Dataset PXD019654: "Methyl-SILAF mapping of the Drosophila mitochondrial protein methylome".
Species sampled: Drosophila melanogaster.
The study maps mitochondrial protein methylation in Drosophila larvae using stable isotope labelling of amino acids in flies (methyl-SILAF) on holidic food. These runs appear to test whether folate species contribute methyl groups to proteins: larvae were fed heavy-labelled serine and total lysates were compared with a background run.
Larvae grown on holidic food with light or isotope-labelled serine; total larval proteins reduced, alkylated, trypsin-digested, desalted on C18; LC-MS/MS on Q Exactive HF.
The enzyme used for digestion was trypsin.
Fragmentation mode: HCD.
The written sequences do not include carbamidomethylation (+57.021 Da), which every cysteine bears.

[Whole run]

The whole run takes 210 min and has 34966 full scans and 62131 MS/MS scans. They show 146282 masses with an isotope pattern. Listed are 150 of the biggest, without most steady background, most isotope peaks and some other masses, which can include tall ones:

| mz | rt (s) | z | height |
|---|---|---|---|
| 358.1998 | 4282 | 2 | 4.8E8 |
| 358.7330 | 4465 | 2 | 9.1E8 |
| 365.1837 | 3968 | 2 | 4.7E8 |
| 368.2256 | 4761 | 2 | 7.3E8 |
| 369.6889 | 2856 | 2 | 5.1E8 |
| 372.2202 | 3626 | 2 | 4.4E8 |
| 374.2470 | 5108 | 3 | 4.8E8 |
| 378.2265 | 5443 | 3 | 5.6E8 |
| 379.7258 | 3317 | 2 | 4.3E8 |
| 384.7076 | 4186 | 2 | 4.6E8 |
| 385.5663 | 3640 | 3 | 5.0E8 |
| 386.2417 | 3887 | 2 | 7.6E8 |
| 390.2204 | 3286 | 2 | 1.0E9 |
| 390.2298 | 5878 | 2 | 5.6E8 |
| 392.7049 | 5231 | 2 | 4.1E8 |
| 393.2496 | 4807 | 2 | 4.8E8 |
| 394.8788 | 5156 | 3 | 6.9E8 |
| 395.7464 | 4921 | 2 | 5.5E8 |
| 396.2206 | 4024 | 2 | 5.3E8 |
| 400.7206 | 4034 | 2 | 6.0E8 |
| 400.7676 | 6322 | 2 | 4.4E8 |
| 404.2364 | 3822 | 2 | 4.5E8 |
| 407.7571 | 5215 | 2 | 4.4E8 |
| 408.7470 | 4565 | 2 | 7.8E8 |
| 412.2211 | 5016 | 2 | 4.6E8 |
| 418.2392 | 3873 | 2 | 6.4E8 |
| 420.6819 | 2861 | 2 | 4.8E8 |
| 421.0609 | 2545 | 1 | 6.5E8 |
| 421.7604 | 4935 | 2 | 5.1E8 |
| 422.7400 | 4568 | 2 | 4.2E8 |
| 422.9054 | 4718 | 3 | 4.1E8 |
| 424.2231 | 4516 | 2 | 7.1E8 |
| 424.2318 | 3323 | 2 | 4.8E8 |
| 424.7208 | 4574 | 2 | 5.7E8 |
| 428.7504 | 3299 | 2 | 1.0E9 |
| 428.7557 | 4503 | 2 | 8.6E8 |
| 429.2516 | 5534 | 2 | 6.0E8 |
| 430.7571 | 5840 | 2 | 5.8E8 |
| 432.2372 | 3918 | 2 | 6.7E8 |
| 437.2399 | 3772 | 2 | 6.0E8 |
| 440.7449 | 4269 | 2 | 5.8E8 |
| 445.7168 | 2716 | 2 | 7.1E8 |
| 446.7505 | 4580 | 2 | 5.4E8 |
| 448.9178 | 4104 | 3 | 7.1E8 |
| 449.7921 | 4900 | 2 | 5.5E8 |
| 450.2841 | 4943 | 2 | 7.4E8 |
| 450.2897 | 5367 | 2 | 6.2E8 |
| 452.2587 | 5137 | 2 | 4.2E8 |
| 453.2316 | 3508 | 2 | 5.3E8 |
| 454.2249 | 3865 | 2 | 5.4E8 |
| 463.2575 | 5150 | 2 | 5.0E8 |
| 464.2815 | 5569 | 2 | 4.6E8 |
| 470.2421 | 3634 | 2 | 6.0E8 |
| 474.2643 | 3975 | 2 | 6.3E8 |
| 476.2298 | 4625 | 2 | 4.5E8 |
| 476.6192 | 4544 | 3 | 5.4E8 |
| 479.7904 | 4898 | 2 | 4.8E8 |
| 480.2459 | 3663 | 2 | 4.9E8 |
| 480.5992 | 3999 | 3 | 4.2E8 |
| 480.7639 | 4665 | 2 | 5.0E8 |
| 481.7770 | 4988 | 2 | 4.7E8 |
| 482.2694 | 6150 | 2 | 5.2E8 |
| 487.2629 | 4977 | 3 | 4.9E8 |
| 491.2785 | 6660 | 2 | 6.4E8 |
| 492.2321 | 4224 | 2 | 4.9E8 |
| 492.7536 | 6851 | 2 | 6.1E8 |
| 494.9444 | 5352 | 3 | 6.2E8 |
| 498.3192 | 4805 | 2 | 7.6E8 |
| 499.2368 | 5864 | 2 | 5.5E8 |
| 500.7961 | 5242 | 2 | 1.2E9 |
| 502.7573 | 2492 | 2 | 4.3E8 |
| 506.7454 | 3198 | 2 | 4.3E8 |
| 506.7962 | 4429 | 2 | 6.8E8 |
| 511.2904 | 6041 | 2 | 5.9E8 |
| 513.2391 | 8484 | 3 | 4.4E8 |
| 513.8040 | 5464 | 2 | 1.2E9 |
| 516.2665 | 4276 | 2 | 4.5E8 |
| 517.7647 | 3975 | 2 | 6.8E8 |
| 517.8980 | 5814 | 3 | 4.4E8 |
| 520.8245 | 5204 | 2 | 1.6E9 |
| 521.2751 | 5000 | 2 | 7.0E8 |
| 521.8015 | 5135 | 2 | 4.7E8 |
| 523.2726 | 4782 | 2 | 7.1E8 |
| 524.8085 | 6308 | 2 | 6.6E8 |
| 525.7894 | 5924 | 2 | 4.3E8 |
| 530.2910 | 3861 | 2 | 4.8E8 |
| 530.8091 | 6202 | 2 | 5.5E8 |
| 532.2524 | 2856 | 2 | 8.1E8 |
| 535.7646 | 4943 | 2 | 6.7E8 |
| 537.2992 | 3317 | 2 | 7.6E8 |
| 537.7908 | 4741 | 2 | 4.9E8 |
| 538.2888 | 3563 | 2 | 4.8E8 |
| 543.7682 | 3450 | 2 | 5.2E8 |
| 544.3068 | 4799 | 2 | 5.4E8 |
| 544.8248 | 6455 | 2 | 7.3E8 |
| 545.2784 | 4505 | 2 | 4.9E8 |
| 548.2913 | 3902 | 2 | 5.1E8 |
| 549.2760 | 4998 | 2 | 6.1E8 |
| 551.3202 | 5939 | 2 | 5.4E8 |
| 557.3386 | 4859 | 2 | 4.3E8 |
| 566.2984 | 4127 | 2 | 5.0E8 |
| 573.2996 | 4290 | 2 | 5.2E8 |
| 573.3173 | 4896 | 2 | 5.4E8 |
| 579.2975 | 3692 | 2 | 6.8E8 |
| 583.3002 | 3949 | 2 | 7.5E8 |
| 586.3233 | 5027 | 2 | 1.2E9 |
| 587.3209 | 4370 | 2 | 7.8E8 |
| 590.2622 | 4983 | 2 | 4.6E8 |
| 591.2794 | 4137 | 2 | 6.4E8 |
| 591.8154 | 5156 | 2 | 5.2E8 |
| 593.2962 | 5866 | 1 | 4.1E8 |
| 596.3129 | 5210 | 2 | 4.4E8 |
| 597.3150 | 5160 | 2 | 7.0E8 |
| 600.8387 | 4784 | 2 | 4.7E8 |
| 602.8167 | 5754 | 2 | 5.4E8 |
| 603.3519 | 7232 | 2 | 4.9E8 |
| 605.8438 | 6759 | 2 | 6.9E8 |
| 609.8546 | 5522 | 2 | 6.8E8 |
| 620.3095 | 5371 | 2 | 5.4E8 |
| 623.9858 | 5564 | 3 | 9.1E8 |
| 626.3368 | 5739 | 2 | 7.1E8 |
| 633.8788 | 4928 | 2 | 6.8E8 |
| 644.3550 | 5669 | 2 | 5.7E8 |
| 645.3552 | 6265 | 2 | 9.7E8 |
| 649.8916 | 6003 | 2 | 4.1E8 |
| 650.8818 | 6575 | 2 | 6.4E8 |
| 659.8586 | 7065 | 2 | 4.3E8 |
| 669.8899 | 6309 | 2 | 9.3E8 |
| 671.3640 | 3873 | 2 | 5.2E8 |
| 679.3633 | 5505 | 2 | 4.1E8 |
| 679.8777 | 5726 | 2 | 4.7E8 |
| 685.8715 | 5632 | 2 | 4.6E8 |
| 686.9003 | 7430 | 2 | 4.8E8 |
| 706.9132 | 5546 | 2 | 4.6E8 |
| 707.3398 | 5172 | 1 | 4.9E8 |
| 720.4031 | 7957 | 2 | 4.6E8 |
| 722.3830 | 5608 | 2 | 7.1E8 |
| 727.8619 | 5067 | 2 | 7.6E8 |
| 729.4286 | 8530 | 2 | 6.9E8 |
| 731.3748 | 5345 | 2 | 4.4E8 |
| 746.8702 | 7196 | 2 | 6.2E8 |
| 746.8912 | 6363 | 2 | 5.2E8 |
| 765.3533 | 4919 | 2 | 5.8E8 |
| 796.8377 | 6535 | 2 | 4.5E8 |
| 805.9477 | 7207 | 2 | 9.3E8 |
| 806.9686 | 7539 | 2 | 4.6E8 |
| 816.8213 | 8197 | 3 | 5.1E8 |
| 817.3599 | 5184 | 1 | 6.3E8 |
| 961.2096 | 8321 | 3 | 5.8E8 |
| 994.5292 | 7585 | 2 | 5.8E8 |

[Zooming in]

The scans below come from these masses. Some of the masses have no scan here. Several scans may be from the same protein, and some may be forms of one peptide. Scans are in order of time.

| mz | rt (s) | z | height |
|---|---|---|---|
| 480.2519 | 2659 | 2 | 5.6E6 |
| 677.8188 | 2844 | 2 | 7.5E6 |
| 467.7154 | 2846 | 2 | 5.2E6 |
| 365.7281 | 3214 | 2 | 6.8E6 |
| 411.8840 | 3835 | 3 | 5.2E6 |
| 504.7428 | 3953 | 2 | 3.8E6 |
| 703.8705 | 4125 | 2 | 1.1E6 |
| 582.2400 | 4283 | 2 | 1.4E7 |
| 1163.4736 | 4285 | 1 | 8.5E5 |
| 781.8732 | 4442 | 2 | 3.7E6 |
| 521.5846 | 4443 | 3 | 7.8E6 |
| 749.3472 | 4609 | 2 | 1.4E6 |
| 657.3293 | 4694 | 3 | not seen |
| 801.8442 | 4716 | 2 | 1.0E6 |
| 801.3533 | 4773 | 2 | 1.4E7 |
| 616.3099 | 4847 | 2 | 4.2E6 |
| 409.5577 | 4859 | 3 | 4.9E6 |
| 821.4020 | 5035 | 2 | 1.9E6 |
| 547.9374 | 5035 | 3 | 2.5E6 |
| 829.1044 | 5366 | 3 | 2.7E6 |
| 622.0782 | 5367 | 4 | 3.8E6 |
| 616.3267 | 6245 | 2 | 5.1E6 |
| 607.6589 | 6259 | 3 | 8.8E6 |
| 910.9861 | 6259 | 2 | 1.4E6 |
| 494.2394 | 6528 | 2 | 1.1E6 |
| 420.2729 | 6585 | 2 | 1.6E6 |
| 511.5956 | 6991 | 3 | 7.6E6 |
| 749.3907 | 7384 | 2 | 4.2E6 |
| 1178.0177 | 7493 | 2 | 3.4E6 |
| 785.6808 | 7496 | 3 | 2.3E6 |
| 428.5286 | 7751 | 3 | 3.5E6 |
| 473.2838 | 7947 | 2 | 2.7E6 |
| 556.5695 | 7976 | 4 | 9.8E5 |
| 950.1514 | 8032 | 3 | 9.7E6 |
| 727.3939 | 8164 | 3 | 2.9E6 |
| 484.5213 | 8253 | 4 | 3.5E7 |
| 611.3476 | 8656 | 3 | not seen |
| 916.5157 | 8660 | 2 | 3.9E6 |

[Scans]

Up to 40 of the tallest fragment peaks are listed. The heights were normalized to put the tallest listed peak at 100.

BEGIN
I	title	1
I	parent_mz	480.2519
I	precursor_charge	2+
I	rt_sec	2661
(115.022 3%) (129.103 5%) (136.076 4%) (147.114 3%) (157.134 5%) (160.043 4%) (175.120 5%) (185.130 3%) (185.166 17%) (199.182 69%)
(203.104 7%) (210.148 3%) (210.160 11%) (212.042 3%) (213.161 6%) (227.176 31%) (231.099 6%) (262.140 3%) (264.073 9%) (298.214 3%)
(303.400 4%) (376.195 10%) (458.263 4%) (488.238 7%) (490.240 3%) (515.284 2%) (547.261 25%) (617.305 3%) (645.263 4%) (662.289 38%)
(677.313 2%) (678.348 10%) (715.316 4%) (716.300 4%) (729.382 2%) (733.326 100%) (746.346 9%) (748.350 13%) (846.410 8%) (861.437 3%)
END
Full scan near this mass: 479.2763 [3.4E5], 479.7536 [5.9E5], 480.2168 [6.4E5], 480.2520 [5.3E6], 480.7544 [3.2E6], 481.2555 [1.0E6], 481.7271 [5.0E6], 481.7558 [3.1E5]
Possible sequences:
1. LLAN[Deamidated]GNGGSR 0.99
Protein: GM01519p (Pld3, Q9VIF2)
Peak labels:
int. LA-CO	157.13
y1	175.12
int. LA	185.13
a2	199.18
b2	227.18
b3	298.21
y4	376.20
y5	490.24
y6	547.26
y7-NH3	645.26
y7	662.29
y8-H2O	715.32
y8-NH3	716.30
y8	733.33
y9	846.41

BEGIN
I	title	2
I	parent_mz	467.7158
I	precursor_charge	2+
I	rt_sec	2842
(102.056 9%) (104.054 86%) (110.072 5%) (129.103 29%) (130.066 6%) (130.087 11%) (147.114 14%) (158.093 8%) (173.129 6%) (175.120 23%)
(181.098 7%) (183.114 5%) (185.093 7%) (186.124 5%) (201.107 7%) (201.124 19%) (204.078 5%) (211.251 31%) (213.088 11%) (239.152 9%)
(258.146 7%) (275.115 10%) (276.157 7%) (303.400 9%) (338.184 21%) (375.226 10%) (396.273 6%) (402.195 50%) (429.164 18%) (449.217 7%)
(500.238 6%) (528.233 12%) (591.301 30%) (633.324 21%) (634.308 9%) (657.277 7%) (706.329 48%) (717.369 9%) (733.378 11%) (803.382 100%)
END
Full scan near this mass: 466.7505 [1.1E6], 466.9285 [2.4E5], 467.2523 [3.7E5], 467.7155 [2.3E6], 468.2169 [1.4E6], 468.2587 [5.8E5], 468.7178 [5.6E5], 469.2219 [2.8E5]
Possible sequences:
1. MPDSEVEK 0.99
Protein: Tyrosine--tRNA ligase, mitochondrial (TyrRS-m, Q9W107)
Peak labels:
imm E	102.06
imm M	104.05
y1-H2O	129.10
y1-NH3	130.09
y1	147.11
int. PD-CO	185.09
a2	201.11
int. PD	213.09
y2-H2O	258.15
y2	276.16
y3	375.23
y7 2+	402.20
int. PDSE	429.16
int. PDSEV	528.23
y5	591.30
int. PDSEVE	657.28
y6	706.33
y7	803.38

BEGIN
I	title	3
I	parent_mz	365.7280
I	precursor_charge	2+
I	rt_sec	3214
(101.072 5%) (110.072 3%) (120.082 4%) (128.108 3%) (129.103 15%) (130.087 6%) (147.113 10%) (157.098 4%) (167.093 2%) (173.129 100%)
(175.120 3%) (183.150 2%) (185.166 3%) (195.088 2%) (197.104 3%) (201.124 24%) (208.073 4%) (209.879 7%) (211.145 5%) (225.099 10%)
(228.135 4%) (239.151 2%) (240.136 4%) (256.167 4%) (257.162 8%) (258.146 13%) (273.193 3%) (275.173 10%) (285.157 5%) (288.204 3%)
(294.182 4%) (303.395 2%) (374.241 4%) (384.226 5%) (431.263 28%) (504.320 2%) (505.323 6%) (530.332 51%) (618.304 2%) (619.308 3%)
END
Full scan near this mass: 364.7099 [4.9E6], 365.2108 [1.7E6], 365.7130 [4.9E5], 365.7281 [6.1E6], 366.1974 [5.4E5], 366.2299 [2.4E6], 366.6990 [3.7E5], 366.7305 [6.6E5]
Possible sequences:
1. SLVGVQK 0.99
Protein: Cofilin/actin-depolymerizing factor homolog (tsr, P45594)
Peak labels:
imm Q	101.07
y1-H2O	129.10
y1-NH3	130.09
y1	147.11
int. VG	157.10
a2	173.13
b2	201.12
int. VQ	228.14
int. VGV	256.17
y2-H2O	257.16
y2-NH3	258.15
y2	275.17
int. GVQ	285.16
y3	374.24
int. VGVQ	384.23
y4	431.26
y5	530.33

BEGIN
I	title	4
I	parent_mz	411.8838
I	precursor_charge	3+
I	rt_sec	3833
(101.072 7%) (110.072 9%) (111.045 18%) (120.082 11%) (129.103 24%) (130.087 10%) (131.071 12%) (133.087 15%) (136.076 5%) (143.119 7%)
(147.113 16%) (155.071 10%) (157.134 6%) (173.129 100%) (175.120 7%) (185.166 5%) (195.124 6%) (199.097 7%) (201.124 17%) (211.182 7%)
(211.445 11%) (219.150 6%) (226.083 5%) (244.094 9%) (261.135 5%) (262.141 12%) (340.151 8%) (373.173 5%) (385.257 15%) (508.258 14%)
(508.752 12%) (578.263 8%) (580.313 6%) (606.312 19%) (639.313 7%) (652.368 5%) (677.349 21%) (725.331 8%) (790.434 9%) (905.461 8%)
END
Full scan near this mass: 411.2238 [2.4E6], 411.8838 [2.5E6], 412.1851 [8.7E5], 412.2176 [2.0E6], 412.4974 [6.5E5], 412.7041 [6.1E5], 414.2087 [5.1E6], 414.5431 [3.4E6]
Possible sequences:
1. SLQDLASKEDK 0.99
Protein: GM01519p (Pld3, Q9VIF2)
Peak labels:
imm Q	101.07
y1-H2O	129.10
y1-NH3	130.09
y1	147.11
a2	173.13
b2	201.12
int. QD	244.09
y2	262.14
y3-H2O	373.17
y9-H2O 2+	508.26
y9-NH3 2+	508.75
y5	606.31
y6	677.35
y7	790.43
y8	905.46

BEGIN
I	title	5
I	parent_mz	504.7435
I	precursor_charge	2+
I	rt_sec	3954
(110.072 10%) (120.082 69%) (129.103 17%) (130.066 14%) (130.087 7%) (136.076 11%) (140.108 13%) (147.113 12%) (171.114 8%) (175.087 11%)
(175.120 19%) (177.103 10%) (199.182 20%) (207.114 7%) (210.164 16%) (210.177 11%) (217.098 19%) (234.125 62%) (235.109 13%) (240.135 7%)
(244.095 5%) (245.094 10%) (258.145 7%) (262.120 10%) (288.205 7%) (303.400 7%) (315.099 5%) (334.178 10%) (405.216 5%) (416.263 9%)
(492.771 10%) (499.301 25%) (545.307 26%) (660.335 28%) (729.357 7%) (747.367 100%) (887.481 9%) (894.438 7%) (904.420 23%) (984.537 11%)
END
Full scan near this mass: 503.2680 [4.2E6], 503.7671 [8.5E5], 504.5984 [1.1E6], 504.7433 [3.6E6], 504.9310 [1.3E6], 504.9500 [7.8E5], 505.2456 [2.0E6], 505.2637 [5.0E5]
Possible sequences:
1. NFSDEQLR 0.99
Protein: Transgelin (Chd64, Q9VZI1)
Peak labels:
imm F	120.08
y1	175.12
int. FS-CO	207.11
int. FS-H2O	217.10
a2	234.13
int. FS	235.11
b2-NH3	245.09
b2	262.12
y2	288.21
y3	416.26
y4	545.31
y5	660.34
y6-H2O	729.36
y6	747.37
y7	894.44

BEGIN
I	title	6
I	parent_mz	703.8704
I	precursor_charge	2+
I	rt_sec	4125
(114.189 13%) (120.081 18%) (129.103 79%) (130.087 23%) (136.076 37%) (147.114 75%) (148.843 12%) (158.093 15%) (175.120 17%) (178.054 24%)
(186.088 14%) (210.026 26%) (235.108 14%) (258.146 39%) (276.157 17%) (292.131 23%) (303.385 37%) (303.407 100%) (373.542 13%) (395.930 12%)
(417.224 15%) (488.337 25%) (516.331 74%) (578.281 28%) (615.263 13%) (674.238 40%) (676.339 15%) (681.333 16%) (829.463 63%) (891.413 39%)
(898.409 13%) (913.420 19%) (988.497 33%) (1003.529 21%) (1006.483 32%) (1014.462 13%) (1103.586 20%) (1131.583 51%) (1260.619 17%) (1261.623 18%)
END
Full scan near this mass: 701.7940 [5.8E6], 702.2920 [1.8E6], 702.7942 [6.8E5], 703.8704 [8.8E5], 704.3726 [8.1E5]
Possible sequences:
1. RFIVPTDSSQEK 0.90
Protein: GM01519p (Pld3, Q9VIF2)
Peak labels:
imm F	120.08
y1-H2O	129.10
y1-NH3	130.09
y1	147.11
y2-H2O	258.15
y2	276.16
a4	488.34
b4	516.33
y5	578.28
b7	829.46
y8	891.41
b9	1003.53
a10	1103.59
b10	1131.58
b11	1260.62
b11 13C	1261.62

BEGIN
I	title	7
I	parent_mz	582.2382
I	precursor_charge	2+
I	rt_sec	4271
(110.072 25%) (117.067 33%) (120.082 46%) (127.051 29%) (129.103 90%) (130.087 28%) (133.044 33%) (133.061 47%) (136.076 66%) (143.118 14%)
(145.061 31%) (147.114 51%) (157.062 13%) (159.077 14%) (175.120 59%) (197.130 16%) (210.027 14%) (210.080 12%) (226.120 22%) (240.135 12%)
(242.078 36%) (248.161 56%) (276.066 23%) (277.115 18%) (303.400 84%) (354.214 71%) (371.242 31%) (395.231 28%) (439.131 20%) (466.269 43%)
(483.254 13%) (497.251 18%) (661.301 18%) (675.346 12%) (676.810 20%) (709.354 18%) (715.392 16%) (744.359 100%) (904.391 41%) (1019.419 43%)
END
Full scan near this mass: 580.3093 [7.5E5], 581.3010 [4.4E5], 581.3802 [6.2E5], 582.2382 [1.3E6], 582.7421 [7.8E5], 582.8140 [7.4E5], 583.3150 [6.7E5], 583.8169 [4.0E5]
Possible sequences:
1. GSDCYDAFTK 0.99
Protein: GEO12235p1 (Mia40, Q9VAA6)
Peak labels:
a2	117.07
imm F	120.08
b2-H2O	127.05
y1-H2O	129.10
y1-NH3	130.09
imm C(cam)	133.04
imm Y	136.08
b2	145.06
y1	147.11
b3-H2O	242.08
y2	248.16
int. DC	276.07
y3	395.23
int. DCY	439.13
y4	466.27
y6	744.36
y7	904.39
y8	1019.42

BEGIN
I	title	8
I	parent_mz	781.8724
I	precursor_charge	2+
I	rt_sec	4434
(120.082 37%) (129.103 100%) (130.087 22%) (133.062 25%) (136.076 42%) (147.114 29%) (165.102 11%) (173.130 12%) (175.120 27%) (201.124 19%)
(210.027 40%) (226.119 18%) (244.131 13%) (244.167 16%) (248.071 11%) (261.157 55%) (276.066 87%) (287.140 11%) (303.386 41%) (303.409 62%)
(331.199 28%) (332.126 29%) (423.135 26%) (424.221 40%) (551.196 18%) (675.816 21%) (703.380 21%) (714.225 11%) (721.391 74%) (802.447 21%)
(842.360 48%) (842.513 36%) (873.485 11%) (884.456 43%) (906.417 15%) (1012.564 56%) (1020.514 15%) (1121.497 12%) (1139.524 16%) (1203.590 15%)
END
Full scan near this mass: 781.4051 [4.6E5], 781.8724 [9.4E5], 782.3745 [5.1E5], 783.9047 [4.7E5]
Possible sequences:
1. DCFQKYPTVYNK 0.99
Protein: GEO12235p1 (Mia40, Q9VAA6)
Peak labels:
imm F	120.08
y1-H2O	129.10
y1-NH3	130.09
imm Y	136.08
y1	147.11
int. TV-CO	173.13
int. TV	201.12
y2-NH3	244.13
a2	248.07
y2	261.16
b2	276.07
b3	423.14
y3	424.22
b4	551.20
y6-H2O	703.38
y6	721.39
b6	842.36
y7	884.46
b9	1139.52

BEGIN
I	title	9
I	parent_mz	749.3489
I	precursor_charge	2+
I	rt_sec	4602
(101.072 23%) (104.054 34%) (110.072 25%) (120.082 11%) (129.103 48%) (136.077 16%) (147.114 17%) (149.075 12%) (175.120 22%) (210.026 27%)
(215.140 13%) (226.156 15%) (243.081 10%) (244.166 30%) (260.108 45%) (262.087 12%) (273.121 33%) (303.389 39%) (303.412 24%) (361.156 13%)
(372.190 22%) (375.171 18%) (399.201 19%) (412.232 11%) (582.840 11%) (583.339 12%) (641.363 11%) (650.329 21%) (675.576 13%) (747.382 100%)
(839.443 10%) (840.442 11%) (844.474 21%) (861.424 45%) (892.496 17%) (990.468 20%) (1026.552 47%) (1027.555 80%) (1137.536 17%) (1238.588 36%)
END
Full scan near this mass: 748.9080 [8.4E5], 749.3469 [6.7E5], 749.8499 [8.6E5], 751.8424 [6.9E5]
Possible sequences:
1. MQTFENPPTYNR 0.99
Protein: V-type proton ATPase subunit a (Vha100-1, Q9XZ10)
Peak labels:
imm Q	101.07
imm M	104.05
imm F	120.08
imm Y	136.08
y1	175.12
b2-NH3	243.08
b2	260.11
b3	361.16
y5	650.33
y6	747.38
y7	861.42
y8	990.47
y9	1137.54
y10	1238.59

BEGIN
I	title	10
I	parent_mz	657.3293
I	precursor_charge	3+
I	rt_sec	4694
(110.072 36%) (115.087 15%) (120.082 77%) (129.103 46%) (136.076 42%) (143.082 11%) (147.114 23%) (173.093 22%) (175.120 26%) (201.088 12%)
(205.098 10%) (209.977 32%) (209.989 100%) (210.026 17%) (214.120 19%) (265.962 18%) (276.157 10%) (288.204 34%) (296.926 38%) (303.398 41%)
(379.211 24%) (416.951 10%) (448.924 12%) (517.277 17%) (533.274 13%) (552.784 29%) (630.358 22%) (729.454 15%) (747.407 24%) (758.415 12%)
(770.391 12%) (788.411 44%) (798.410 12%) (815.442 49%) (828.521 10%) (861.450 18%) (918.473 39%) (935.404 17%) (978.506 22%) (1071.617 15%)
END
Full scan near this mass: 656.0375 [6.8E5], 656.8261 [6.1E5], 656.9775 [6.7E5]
Possible sequences:
1. AEKEKNEYYGQLNDLR 0.99
Protein: Isoform BABDB of Myosin heavy chain, muscle (Mhc, P05661-3) (or a close relative)
Peak labels:
imm Y	136.08
a2	173.09
y1	175.12
b2	201.09
y2	288.20
y4	517.28
y5	630.36
y6	758.42
y7-NH3	798.41
y7	815.44
y8	978.51

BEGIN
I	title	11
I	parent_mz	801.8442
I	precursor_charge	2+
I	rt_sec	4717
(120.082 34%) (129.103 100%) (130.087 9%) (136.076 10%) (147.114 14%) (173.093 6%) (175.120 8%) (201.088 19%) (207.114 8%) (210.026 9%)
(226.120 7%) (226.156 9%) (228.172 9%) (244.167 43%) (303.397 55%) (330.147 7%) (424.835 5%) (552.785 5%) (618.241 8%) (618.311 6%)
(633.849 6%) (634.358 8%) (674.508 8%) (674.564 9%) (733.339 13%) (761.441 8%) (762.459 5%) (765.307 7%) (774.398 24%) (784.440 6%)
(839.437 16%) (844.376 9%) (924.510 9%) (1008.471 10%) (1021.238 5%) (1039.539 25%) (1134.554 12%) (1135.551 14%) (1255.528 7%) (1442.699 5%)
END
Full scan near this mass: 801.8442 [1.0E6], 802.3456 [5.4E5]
Possible sequences:
1. EAFSCFQN[Deamidated]STADPK 0.99
Protein: GEO12235p1 (Mia40, Q9VAA6)
Peak labels:
imm F	120.08
y1-H2O	129.10
y1-NH3	130.09
y1	147.11
a2	173.09
b2	201.09
y2-H2O	226.16
y2	244.17
b3-H2O	330.15
y6	618.31
y7	733.34
y8-NH3	844.38
y9	1008.47
y11	1255.53

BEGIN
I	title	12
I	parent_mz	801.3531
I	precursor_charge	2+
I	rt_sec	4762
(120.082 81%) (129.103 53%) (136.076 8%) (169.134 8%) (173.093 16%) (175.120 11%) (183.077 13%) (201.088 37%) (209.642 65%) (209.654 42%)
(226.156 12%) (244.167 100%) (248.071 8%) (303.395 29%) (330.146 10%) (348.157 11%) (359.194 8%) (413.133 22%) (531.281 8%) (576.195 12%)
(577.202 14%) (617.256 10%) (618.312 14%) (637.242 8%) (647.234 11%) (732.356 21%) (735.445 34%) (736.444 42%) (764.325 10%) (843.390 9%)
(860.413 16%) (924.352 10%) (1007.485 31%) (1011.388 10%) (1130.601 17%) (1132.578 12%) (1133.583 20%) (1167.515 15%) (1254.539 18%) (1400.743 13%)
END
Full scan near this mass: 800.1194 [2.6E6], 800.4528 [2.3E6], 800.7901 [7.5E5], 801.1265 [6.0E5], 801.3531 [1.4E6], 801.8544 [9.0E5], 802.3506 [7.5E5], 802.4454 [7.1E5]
Relative to scan 11, the neutral mass is about 0.98 Da lighter. The peaks in common include scan 11's b2, y2 and y6. Moved by the same mass: that scan's y7 to 732.36, y9 to 1007.49, y11 to 1254.54.
Possible sequences:
1. EAFSCFQNSTADPK 0.99
Protein: GEO12235p1 (Mia40, Q9VAA6)
Peak labels:
imm F	120.08
y1-H2O	129.10
a2	173.09
b2-H2O	183.08
b2	201.09
y2-H2O	226.16
y2	244.17
int. SC	248.07
b3-H2O	330.15
b3	348.16
y3	359.19
y5	531.28
y6	618.31
y7	732.36
y8-NH3	843.39
y8	860.41
y9	1007.49
y10	1167.52
y11	1254.54

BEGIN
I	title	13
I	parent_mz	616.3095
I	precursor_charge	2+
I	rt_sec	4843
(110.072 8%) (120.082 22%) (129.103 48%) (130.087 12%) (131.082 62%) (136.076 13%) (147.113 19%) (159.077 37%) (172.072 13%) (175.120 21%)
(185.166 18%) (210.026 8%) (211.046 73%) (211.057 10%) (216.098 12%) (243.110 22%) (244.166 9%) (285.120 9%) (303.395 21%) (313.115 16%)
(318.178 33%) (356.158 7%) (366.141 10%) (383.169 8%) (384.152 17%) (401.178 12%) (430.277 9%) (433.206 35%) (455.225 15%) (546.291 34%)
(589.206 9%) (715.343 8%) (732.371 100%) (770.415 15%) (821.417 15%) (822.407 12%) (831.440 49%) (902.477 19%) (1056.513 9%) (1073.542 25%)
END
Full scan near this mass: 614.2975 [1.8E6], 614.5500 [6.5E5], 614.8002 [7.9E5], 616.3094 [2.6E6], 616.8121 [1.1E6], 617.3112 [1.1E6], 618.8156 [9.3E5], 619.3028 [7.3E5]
Possible sequences:
1. SAGNAVWLDGNK 0.99
Protein: Tyrosine--tRNA ligase, mitochondrial (TyrRS-m, Q9W107)
Peak labels:
y1-H2O	129.10
y1-NH3	130.09
a2	131.08
y1	147.11
b2	159.08
int. GN	172.07
b3	216.10
int. AGN	243.11
b4-NH3	313.12
y3	318.18
b5-H2O	383.17
b5-NH3	384.15
b5	401.18
y4	433.21
y5	546.29
y6-NH3	715.34
y6	732.37
y7	831.44
y8	902.48
y10-NH3	1056.51
y10	1073.54

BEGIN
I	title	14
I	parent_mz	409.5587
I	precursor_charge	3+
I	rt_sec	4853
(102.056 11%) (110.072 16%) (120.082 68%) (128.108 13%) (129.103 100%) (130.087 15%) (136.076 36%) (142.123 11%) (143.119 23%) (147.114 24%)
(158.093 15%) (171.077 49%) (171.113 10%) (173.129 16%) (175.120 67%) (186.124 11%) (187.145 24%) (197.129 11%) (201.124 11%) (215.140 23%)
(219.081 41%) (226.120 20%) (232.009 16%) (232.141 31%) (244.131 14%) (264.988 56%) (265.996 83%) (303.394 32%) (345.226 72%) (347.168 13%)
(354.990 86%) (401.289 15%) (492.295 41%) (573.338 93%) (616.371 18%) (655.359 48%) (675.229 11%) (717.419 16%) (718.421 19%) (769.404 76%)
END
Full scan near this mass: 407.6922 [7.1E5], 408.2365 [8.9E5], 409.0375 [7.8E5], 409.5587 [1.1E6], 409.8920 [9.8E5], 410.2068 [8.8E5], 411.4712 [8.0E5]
Possible sequences:
1. LTDKNYFLGR 0.99
Protein: AT22563p1 (CG42372-RA, G7H7Y4)
Peak labels:
imm F	120.08
imm Y	136.08
y1-NH3	158.09
y1	175.12
a2	187.15
b2-H2O	197.13
b2	215.14
y2	232.14
y3	345.23
y4	492.30
y5	655.36
y6	769.40

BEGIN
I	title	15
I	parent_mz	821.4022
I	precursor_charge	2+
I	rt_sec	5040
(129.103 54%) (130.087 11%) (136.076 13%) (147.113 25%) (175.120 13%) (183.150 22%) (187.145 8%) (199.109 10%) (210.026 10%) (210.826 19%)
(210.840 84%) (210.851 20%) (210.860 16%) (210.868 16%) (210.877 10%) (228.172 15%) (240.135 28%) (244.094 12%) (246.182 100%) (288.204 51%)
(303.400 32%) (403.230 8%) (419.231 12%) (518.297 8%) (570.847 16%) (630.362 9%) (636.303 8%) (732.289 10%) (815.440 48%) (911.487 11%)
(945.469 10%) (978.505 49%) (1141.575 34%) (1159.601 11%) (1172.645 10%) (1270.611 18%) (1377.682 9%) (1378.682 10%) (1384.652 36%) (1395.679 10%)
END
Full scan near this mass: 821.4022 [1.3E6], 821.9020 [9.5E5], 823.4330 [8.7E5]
Against scan 10, this peptide measures about 328.18 Da lighter. Recurring here: that scan's y1, y2, y5, y7 and y8.
Possible sequences:
1. EKNEYYGQLNDLR 0.99
Protein: Isoform BABDB of Myosin heavy chain, muscle (Mhc, P05661-3) (or a close relative)
Peak labels:
imm Y	136.08
y1	175.12
b2-H2O	240.14
y2	288.20
y3	403.23
y5	630.36
y7	815.44
y8	978.51
y9	1141.58
y10	1270.61
y11	1384.65

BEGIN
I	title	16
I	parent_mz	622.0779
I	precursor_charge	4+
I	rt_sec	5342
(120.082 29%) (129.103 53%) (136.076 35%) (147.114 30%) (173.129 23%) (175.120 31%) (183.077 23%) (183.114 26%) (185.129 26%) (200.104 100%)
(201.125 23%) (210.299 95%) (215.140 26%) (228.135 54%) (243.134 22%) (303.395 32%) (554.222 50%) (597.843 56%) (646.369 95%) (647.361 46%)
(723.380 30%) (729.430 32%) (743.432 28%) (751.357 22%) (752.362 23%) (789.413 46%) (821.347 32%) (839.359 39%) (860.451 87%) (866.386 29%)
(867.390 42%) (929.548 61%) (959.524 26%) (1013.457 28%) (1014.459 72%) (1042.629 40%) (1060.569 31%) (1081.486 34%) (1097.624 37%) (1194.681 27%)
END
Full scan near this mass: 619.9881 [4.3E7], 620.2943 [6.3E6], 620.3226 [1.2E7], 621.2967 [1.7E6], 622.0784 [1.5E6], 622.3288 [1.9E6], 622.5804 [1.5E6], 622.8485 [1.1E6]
Possible sequences:
1. EDHATPSTIELPPPEKPEGVITK 0.90
Protein: GEO12235p1 (Mia40, Q9VAA6)
Peak labels:
y1-H2O	129.10
y1	147.11
b5	554.22
y11 2+	597.84
y7	743.43
b8-H2O	821.35
b8	839.36
b10	1081.49
y10	1097.62
y11	1194.68

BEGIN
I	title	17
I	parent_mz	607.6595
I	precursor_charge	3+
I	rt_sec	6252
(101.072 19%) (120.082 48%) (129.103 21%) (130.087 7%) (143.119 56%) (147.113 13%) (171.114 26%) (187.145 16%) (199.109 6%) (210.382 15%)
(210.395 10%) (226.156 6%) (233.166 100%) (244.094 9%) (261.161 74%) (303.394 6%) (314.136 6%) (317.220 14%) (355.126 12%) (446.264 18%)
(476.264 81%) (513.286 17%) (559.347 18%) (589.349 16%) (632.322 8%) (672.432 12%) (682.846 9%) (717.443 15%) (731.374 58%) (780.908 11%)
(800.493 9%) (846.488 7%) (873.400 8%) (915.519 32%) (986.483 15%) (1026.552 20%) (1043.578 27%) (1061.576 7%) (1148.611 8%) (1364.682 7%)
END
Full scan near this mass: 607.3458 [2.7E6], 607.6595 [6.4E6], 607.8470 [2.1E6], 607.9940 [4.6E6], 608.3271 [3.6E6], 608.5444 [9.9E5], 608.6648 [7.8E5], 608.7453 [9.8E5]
Possible sequences:
1. FIVPTDSSQEKIPFGR 0.99
Protein: GM01519p (Pld3, Q9VIF2)
Peak labels:
imm Q	101.07
imm F	120.08
int. PT-CO	171.11
int. PT	199.11
a2	233.17
b2	261.16
int. PTD	314.14
y4	476.26
y5	589.35
y11 2+	632.32
y12 2+	682.85
y6	717.44
y13 2+	731.37
y14 2+	780.91
y7	846.49
y9	1061.58
y10	1148.61
y12	1364.68

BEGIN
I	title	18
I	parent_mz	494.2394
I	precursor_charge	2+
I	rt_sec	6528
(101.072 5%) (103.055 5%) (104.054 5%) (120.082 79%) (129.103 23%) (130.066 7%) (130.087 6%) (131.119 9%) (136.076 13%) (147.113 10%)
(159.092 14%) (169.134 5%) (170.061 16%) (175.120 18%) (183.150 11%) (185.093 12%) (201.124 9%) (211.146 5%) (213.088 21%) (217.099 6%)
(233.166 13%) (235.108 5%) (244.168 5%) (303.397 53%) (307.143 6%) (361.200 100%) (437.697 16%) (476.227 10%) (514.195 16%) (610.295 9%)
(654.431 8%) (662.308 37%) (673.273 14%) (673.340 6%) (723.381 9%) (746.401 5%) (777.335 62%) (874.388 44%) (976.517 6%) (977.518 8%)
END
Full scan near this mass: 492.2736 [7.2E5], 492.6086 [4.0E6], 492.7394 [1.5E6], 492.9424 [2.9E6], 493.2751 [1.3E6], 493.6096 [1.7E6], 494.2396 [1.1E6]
Possible sequences:
1. IPDWDWR 0.99
Protein: GM01519p (Pld3, Q9VIF2)
Peak labels:
imm W	159.09
y1	175.12
a2	183.15
int. PD-CO	185.09
b2	211.15
int. PD	213.09
y2	361.20
y6 2+	437.70
y3	476.23
int. PDWD	514.20
y4	662.31
y5	777.34
y6	874.39

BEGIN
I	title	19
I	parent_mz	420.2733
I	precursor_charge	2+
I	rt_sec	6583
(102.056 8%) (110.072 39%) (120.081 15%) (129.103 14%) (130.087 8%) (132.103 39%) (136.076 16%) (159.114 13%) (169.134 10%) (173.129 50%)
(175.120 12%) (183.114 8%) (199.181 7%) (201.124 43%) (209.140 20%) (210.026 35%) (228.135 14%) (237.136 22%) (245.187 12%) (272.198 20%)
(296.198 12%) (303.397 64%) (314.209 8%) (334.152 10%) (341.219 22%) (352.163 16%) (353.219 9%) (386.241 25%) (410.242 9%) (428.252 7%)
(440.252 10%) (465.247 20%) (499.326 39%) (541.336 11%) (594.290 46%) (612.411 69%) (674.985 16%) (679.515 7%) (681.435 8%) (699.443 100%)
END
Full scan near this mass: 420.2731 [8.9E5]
Possible sequences:
1. LNIAPAIK 0.75
2. anything else 0.25
Protein: Protein boule (bol, Q24207), if the peptide is right
Peak labels:
y1-H2O	129.10
y1-NH3	130.09
b2	228.14
y3-NH3	314.21
b3	341.22
y5	499.33
y6	612.41

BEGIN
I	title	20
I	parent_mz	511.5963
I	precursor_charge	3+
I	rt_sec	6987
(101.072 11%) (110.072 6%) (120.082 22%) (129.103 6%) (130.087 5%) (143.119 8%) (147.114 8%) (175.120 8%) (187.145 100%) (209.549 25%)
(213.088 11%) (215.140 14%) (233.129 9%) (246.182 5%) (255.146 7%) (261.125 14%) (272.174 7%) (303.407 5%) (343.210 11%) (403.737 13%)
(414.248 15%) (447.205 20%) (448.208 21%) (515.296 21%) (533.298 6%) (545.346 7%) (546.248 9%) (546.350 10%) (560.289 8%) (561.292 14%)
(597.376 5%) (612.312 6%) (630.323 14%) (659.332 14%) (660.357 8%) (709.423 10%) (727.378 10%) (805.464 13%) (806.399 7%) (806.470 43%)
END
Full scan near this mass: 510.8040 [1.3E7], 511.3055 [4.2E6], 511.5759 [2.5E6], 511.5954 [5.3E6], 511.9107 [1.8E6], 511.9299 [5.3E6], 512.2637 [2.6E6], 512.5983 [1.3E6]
Possible sequences:
1. GFFHGIFPDTAAPR 0.99
Protein: Tyrosine--tRNA ligase, mitochondrial (TyrRS-m, Q9W107)
Peak labels:
imm H	110.07
imm F	120.08
y1	175.12
y2-NH3	255.15
y2	272.17
y3	343.21
y4	414.25
y5	515.30
b5	546.25
y6-H2O	612.31
y6	630.32
b6	659.33
y7	727.38
b7	806.40

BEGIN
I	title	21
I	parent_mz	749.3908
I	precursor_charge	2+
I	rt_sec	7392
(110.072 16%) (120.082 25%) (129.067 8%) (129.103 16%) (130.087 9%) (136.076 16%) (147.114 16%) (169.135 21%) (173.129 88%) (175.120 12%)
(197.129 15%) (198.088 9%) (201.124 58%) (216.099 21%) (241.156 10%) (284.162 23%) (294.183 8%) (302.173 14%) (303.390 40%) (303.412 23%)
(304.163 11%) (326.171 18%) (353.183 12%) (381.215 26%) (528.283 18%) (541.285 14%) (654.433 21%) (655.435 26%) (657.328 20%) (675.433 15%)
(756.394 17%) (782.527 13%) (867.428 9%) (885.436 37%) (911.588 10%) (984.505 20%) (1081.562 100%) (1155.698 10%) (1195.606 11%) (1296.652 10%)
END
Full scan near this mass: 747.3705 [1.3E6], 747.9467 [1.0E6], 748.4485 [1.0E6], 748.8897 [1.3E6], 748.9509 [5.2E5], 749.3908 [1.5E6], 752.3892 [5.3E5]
Possible sequences:
1. SLTNPVEVEFSFK picked at isotope +1 0.99
Protein: AT22563p1 (CG42372-RA, G7H7Y4)
Peak labels:
imm F	120.08
y1-H2O	129.10
y1-NH3	130.09
y1	147.11
int. PV-CO	169.14
a2	173.13
int. PV	197.13
int. TN-H2O	198.09
b2	201.12
int. TN	216.10
b3-H2O	284.16
y2	294.18
b3	302.17
int. PVE	326.17
y3	381.22
y4	528.28
y9 2+	541.29
y5	657.33
y6	756.39
y7-H2O	867.43
y7	885.44
y8	984.51
y9	1081.56
y10	1195.61
y11	1296.65

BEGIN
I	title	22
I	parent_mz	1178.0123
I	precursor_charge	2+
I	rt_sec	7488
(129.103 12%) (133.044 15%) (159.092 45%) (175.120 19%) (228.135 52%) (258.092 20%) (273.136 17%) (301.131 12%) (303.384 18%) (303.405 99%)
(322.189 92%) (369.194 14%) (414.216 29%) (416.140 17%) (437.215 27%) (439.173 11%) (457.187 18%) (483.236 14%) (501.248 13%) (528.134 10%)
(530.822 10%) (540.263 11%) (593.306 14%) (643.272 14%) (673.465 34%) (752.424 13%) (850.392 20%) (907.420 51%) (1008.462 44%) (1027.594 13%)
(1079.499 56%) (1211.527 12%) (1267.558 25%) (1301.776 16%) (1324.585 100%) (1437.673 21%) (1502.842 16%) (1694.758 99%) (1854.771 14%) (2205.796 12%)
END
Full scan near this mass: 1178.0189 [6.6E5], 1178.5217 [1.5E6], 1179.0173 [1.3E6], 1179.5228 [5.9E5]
Possible sequences:
1. INWSCPCLGGMATGPCGVDFR 0.99
Protein: GEO12235p1 (Mia40, Q9VAA6)
Peak labels:
imm C(cam)	133.04
imm W	159.09
y1	175.12
b2	228.14
int. CP	258.09
int. NW-CO	273.14
int. NW	301.13
y2	322.19
b3	414.22
y3	437.22
b4-H2O	483.24
b4	501.25
y5	593.31
b5-H2O	643.27
y7	850.39
y8	907.42
y9	1008.46
y10	1079.50
y12	1267.56
y13	1324.59
y14	1437.67
y16	1694.76
y17	1854.77

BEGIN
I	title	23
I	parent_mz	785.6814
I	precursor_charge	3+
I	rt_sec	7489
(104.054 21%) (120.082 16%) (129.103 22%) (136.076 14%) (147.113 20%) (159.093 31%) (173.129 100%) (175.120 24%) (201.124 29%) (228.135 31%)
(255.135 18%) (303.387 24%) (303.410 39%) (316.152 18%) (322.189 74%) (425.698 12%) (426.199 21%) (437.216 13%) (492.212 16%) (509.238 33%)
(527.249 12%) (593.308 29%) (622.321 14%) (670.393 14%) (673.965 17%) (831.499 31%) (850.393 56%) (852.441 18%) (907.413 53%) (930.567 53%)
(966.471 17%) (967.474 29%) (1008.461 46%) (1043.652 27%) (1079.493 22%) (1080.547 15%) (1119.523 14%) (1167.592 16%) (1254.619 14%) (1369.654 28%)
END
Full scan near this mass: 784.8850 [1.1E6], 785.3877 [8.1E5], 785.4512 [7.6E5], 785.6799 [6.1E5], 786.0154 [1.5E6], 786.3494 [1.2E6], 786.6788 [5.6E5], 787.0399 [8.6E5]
Same neutral mass as scan 22, in a different charge state and at about the same time. Shared peaks include scan 22's y1, y2, y3, y5, y7, y8, y9 and y10.
Possible sequences:
1. INWSCPCLGGMATGPCGVDFR 0.90
Protein: GEO12235p1 (Mia40, Q9VAA6)
Peak labels:
imm M	104.05
imm F	120.08
imm W	159.09
y1	175.12
b2	228.14
y2	322.19
y7 2+	425.70
y3	437.22
y5	593.31
y7	850.39
y8	907.41
y9	1008.46
y10	1079.49

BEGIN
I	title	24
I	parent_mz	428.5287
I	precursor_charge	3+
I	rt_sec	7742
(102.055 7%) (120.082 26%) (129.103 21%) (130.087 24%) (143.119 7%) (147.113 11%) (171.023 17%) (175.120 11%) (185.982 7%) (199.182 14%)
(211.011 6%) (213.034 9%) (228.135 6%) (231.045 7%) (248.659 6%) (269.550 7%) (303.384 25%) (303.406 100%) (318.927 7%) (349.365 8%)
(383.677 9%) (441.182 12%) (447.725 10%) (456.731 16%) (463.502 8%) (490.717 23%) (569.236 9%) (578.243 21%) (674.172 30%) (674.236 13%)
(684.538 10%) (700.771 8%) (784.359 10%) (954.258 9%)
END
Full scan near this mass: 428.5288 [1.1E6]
Possible sequences: no reliable match

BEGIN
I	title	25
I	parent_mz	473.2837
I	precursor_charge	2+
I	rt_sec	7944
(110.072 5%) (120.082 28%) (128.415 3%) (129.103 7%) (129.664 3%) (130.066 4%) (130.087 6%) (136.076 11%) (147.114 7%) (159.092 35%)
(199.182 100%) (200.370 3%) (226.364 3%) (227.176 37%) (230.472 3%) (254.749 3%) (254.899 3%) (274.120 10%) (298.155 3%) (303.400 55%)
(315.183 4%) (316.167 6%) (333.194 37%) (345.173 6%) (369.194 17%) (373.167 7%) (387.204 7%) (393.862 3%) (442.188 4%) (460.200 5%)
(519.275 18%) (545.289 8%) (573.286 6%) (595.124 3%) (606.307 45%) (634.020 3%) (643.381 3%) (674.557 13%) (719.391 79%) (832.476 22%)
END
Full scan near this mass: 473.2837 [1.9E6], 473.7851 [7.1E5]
Possible sequences:
1. LLISWWK 0.99
Protein: GM01519p (Pld3, Q9VIF2)
Peak labels:
y1-H2O	129.10
y1-NH3	130.09
y1	147.11
imm W	159.09
a2	199.18
b2	227.18
int. SW	274.12
y2-H2O	315.18
y2-NH3	316.17
y2	333.19
int. WW-CO	345.17
int. ISW-H2O	369.19
int. WW	373.17
int. ISW	387.20
int. SWW-H2O	442.19
int. SWW	460.20
y3	519.28
int. ISWW	573.29
y4	606.31
y5	719.39
y6	832.48

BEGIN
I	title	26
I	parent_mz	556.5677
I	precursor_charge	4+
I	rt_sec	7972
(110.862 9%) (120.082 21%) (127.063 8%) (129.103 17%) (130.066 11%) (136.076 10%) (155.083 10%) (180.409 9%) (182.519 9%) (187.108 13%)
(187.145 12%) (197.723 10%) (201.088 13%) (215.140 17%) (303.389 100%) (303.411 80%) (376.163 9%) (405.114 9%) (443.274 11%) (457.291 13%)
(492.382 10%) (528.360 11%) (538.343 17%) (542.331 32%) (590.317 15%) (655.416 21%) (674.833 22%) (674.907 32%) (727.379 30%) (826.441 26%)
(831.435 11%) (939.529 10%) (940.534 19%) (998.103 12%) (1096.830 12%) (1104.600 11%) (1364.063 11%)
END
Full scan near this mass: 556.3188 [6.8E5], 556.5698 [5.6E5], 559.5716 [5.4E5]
Possible sequences:
1. KAQTLLAEDVTLLVHGESGLK picked at isotope +1 0.90
Protein: Tyrosine--tRNA ligase, mitochondrial (TyrRS-m, Q9W107)
Peak labels:
y1-H2O	129.10
b5	542.33
y6	590.32
b6	655.42
y7	727.38
y8	826.44
y9	939.53
y9 13C	940.53

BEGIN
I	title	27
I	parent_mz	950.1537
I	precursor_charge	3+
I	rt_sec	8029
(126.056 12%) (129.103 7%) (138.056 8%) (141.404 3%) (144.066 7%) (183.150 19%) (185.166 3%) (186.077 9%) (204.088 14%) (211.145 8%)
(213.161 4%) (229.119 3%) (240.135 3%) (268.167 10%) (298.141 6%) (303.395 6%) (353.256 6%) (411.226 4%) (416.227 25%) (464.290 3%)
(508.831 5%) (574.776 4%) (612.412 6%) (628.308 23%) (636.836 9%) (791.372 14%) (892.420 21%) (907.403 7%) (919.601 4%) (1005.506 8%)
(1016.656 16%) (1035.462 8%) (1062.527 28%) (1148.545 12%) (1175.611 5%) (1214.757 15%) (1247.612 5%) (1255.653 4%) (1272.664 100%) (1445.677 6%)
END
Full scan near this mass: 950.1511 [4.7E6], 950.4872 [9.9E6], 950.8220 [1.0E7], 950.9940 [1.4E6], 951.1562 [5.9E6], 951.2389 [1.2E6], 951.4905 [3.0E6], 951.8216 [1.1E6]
Possible sequences:
1. EKFDCNIQLVESIPIGLTYPDGSPR 0.99
Protein: GM01519p (Pld3, Q9VIF2)
Peak labels:
int. IP-CO	183.15
int. LV-CO	185.17
int. IP	211.15
int. LV	213.16
int. VE	229.12
b2-H2O	240.14
int. PIG	268.17
y4	416.23
b9 2+	574.78
y6	628.31
y12 2+	636.84
y7	791.37
y8	892.42
b7	907.40
y9	1005.51
b8	1035.46
y10	1062.53
b9	1148.55
y11	1175.61
b10	1247.61
y12	1272.66
b12-H2O	1445.68

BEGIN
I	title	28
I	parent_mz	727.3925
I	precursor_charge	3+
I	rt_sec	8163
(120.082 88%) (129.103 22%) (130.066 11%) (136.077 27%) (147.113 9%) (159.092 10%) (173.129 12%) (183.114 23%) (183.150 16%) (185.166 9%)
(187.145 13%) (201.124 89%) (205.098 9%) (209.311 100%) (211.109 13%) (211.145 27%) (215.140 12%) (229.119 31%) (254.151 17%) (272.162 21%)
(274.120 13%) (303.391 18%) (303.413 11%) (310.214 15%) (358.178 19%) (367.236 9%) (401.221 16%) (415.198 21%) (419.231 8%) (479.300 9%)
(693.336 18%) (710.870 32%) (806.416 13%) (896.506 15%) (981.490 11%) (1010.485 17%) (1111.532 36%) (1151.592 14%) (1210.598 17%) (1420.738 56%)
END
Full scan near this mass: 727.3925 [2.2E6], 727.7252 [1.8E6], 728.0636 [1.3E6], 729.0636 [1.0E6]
Possible sequences:
1. EVFGLTLPLVTTEEGDKFGK 0.90
Protein: Tyrosine--tRNA ligase, mitochondrial (TyrRS-m, Q9W107)
Peak labels:
imm F	120.08
y1-H2O	129.10
y1	147.11
int. LP-CO	183.15
int. LT-CO	187.15
a2	201.12
int. FG	205.10
b2-H2O	211.11
int. LP	211.15
int. LT	215.14
b2	229.12
int. GLT-H2O	254.15
int. GLT	272.16
int. PLV	310.21
b3-H2O	358.18
b4-H2O	415.20
int. FGLT	419.23
y4	479.30
y13 2+	710.87
y9	1010.49
y10	1111.53
y11	1210.60
y13	1420.74

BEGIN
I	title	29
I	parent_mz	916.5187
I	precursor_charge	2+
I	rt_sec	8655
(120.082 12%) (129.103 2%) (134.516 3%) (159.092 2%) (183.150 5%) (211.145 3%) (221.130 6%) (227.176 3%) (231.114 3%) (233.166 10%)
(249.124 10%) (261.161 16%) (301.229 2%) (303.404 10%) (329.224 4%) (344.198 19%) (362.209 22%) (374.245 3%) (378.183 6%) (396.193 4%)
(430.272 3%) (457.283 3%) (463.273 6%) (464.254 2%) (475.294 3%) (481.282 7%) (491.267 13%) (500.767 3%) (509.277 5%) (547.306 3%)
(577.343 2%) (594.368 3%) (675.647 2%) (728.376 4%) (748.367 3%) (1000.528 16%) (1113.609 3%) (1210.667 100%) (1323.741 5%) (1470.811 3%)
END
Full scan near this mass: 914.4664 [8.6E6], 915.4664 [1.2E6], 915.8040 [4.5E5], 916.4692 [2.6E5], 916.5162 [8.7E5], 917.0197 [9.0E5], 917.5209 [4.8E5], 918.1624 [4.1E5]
Possible sequences:
1. LFTFIPLPQVEQLMR 0.99
Protein: Tyrosine--tRNA ligase, mitochondrial (TyrRS-m, Q9W107)
Peak labels:
imm F	120.08
int. IP-CO	183.15
int. IP	211.15
int. FT-CO	221.13
int. FT-H2O	231.11
a2	233.17
int. FT	249.12
b2	261.16
b3-H2O	344.20
b3	362.21
int. FTF-H2O	378.18
int. FTF	396.19
a4	481.28
b4-H2O	491.27
y8 2+	500.77
b4	509.28
y4	547.31
y8	1000.53
y9	1113.61
y10	1210.67
y11	1323.74
y12	1470.81

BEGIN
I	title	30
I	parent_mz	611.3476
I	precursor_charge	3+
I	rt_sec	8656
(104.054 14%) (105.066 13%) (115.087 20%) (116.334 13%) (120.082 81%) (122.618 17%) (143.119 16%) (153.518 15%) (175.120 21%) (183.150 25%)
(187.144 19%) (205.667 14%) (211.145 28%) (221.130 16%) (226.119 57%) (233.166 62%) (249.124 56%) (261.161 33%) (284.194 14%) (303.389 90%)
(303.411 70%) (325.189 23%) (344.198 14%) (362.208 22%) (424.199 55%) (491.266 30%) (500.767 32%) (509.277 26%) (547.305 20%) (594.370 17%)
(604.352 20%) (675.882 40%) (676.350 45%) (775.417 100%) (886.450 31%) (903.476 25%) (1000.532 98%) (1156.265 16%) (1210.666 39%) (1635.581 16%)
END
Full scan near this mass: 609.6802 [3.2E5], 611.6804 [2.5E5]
Same neutral mass as scan 29, in a different charge state and at about the same time. Shared peaks include scan 29's b2, b3, b4, y4, y8, y8 2+ and y10.
Possible sequences:
1. LFTFIPLPQVEQLMR 0.99
Protein: Tyrosine--tRNA ligase, mitochondrial (TyrRS-m, Q9W107)
Peak labels:
imm M	104.05
imm F	120.08
y1	175.12
int. IP-CO	183.15
int. IP	211.15
int. FT-CO	221.13
int. PQ	226.12
a2	233.17
int. FT	249.12
b2	261.16
int. PQV	325.19
b3-H2O	344.20
b3	362.21
b4-H2O	491.27
y8 2+	500.77
b4	509.28
y4	547.31
b5-H2O	604.35
y5	676.35
y6	775.42
y7-NH3	886.45
y7	903.48
y8	1000.53
y10	1210.67

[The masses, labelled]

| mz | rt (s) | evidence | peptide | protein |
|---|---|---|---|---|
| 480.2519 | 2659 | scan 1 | LLAN[Deamidated]GNGGSR | Pld3 |
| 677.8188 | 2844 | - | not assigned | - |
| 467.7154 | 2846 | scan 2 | MPDSEVEK | TyrRS-m |
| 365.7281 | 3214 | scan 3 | SLVGVQK | tsr |
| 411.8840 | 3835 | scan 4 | SLQDLASKEDK | Pld3 |
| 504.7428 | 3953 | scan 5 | NFSDEQLR | Chd64 |
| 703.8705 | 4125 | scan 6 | RFIVPTDSSQEK | Pld3 |
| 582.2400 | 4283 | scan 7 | GSDCYDAFTK | Mia40 |
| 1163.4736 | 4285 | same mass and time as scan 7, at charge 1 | GSDCYDAFTK | Mia40 |
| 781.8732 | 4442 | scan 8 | DCFQKYPTVYNK | Mia40 |
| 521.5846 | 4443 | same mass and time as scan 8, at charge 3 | DCFQKYPTVYNK | Mia40 |
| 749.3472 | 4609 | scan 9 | MQTFENPPTYNR | Vha100-1 |
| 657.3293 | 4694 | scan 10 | AEKEKNEYYGQLNDLR | Mhc (or a close relative) |
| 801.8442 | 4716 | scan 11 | EAFSCFQN[Deamidated]STADPK | Mia40 |
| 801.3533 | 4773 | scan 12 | EAFSCFQNSTADPK | Mia40 |
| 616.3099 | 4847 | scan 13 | SAGNAVWLDGNK | TyrRS-m |
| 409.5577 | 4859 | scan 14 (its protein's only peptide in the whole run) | LTDKNYFLGR | AT22563p1 (G7H7Y4) (rests on one peptide) |
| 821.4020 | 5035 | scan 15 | EKNEYYGQLNDLR | Mhc (or a close relative) |
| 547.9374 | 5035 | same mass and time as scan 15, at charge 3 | EKNEYYGQLNDLR | Mhc (or a close relative) |
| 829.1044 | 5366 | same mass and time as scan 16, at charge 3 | EDHATPSTIELPPPEKPEGVITK | Mia40 |
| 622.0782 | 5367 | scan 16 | EDHATPSTIELPPPEKPEGVITK | Mia40 |
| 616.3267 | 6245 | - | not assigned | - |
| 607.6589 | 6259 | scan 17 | FIVPTDSSQEKIPFGR | Pld3 |
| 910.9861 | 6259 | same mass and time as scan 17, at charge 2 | FIVPTDSSQEKIPFGR | Pld3 |
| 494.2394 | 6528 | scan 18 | IPDWDWR | Pld3 |
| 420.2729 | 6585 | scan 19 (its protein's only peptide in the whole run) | LNIAPAIK (uncertain) | bol, if the peptide is right (rests on one peptide) |
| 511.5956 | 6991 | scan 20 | GFFHGIFPDTAAPR | TyrRS-m |
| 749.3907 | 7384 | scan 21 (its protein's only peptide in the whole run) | SLTNPVEVEFSFK picked at isotope +1 | AT22563p1 (G7H7Y4) (rests on one peptide) |
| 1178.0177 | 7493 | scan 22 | INWSCPCLGGMATGPCGVDFR | Mia40 |
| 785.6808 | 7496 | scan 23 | INWSCPCLGGMATGPCGVDFR | Mia40 |
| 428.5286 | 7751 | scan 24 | not assigned | - |
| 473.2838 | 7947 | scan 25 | LLISWWK | Pld3 |
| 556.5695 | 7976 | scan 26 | KAQTLLAEDVTLLVHGESGLK picked at isotope +1 | TyrRS-m |
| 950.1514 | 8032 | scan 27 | EKFDCNIQLVESIPIGLTYPDGSPR | Pld3 |
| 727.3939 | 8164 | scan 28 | EVFGLTLPLVTTEEGDKFGK | TyrRS-m |
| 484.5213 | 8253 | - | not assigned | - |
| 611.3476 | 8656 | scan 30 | LFTFIPLPQVEQLMR | TyrRS-m |
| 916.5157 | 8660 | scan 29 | LFTFIPLPQVEQLMR | TyrRS-m |

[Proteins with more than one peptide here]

- Scans 1, 4, 6, 17, 18, 25 and 27: 7 peptides of GM01519p (Pld3, Q9VIF2). These scans cover residues 81-105, 156-165, 274-280, 375-381, 393-403 and 410-426 of its 494 residues.
- Scans 2, 13, 20, 26, 28, 29 and 30: 6 peptides of Tyrosine--tRNA ligase, mitochondrial (TyrRS-m, Q9W107). These scans cover residues 35-48, 254-285, 298-305, 309-323 and 333-353 of its 464 residues.
- Scans 7, 8, 11, 12, 16, 22 and 23: 5 peptides of GEO12235p1 (Mia40, Q9VAA6). These scans cover residues 20-42, 46-90 and 93-104 of its 158 residues.
- Scans 10 and 15: 2 peptides of Isoform BABDB of Myosin heavy chain, muscle (Mhc, P05661-3). These scans cover residues 1216-1231 of its 1962 residues. Each could also come from a close relative.
- Scans 14 and 21: 2 peptides of AT22563p1 (CG42372-RA, G7H7Y4). These scans cover residues 27-36 and 46-58 of its 70 residues.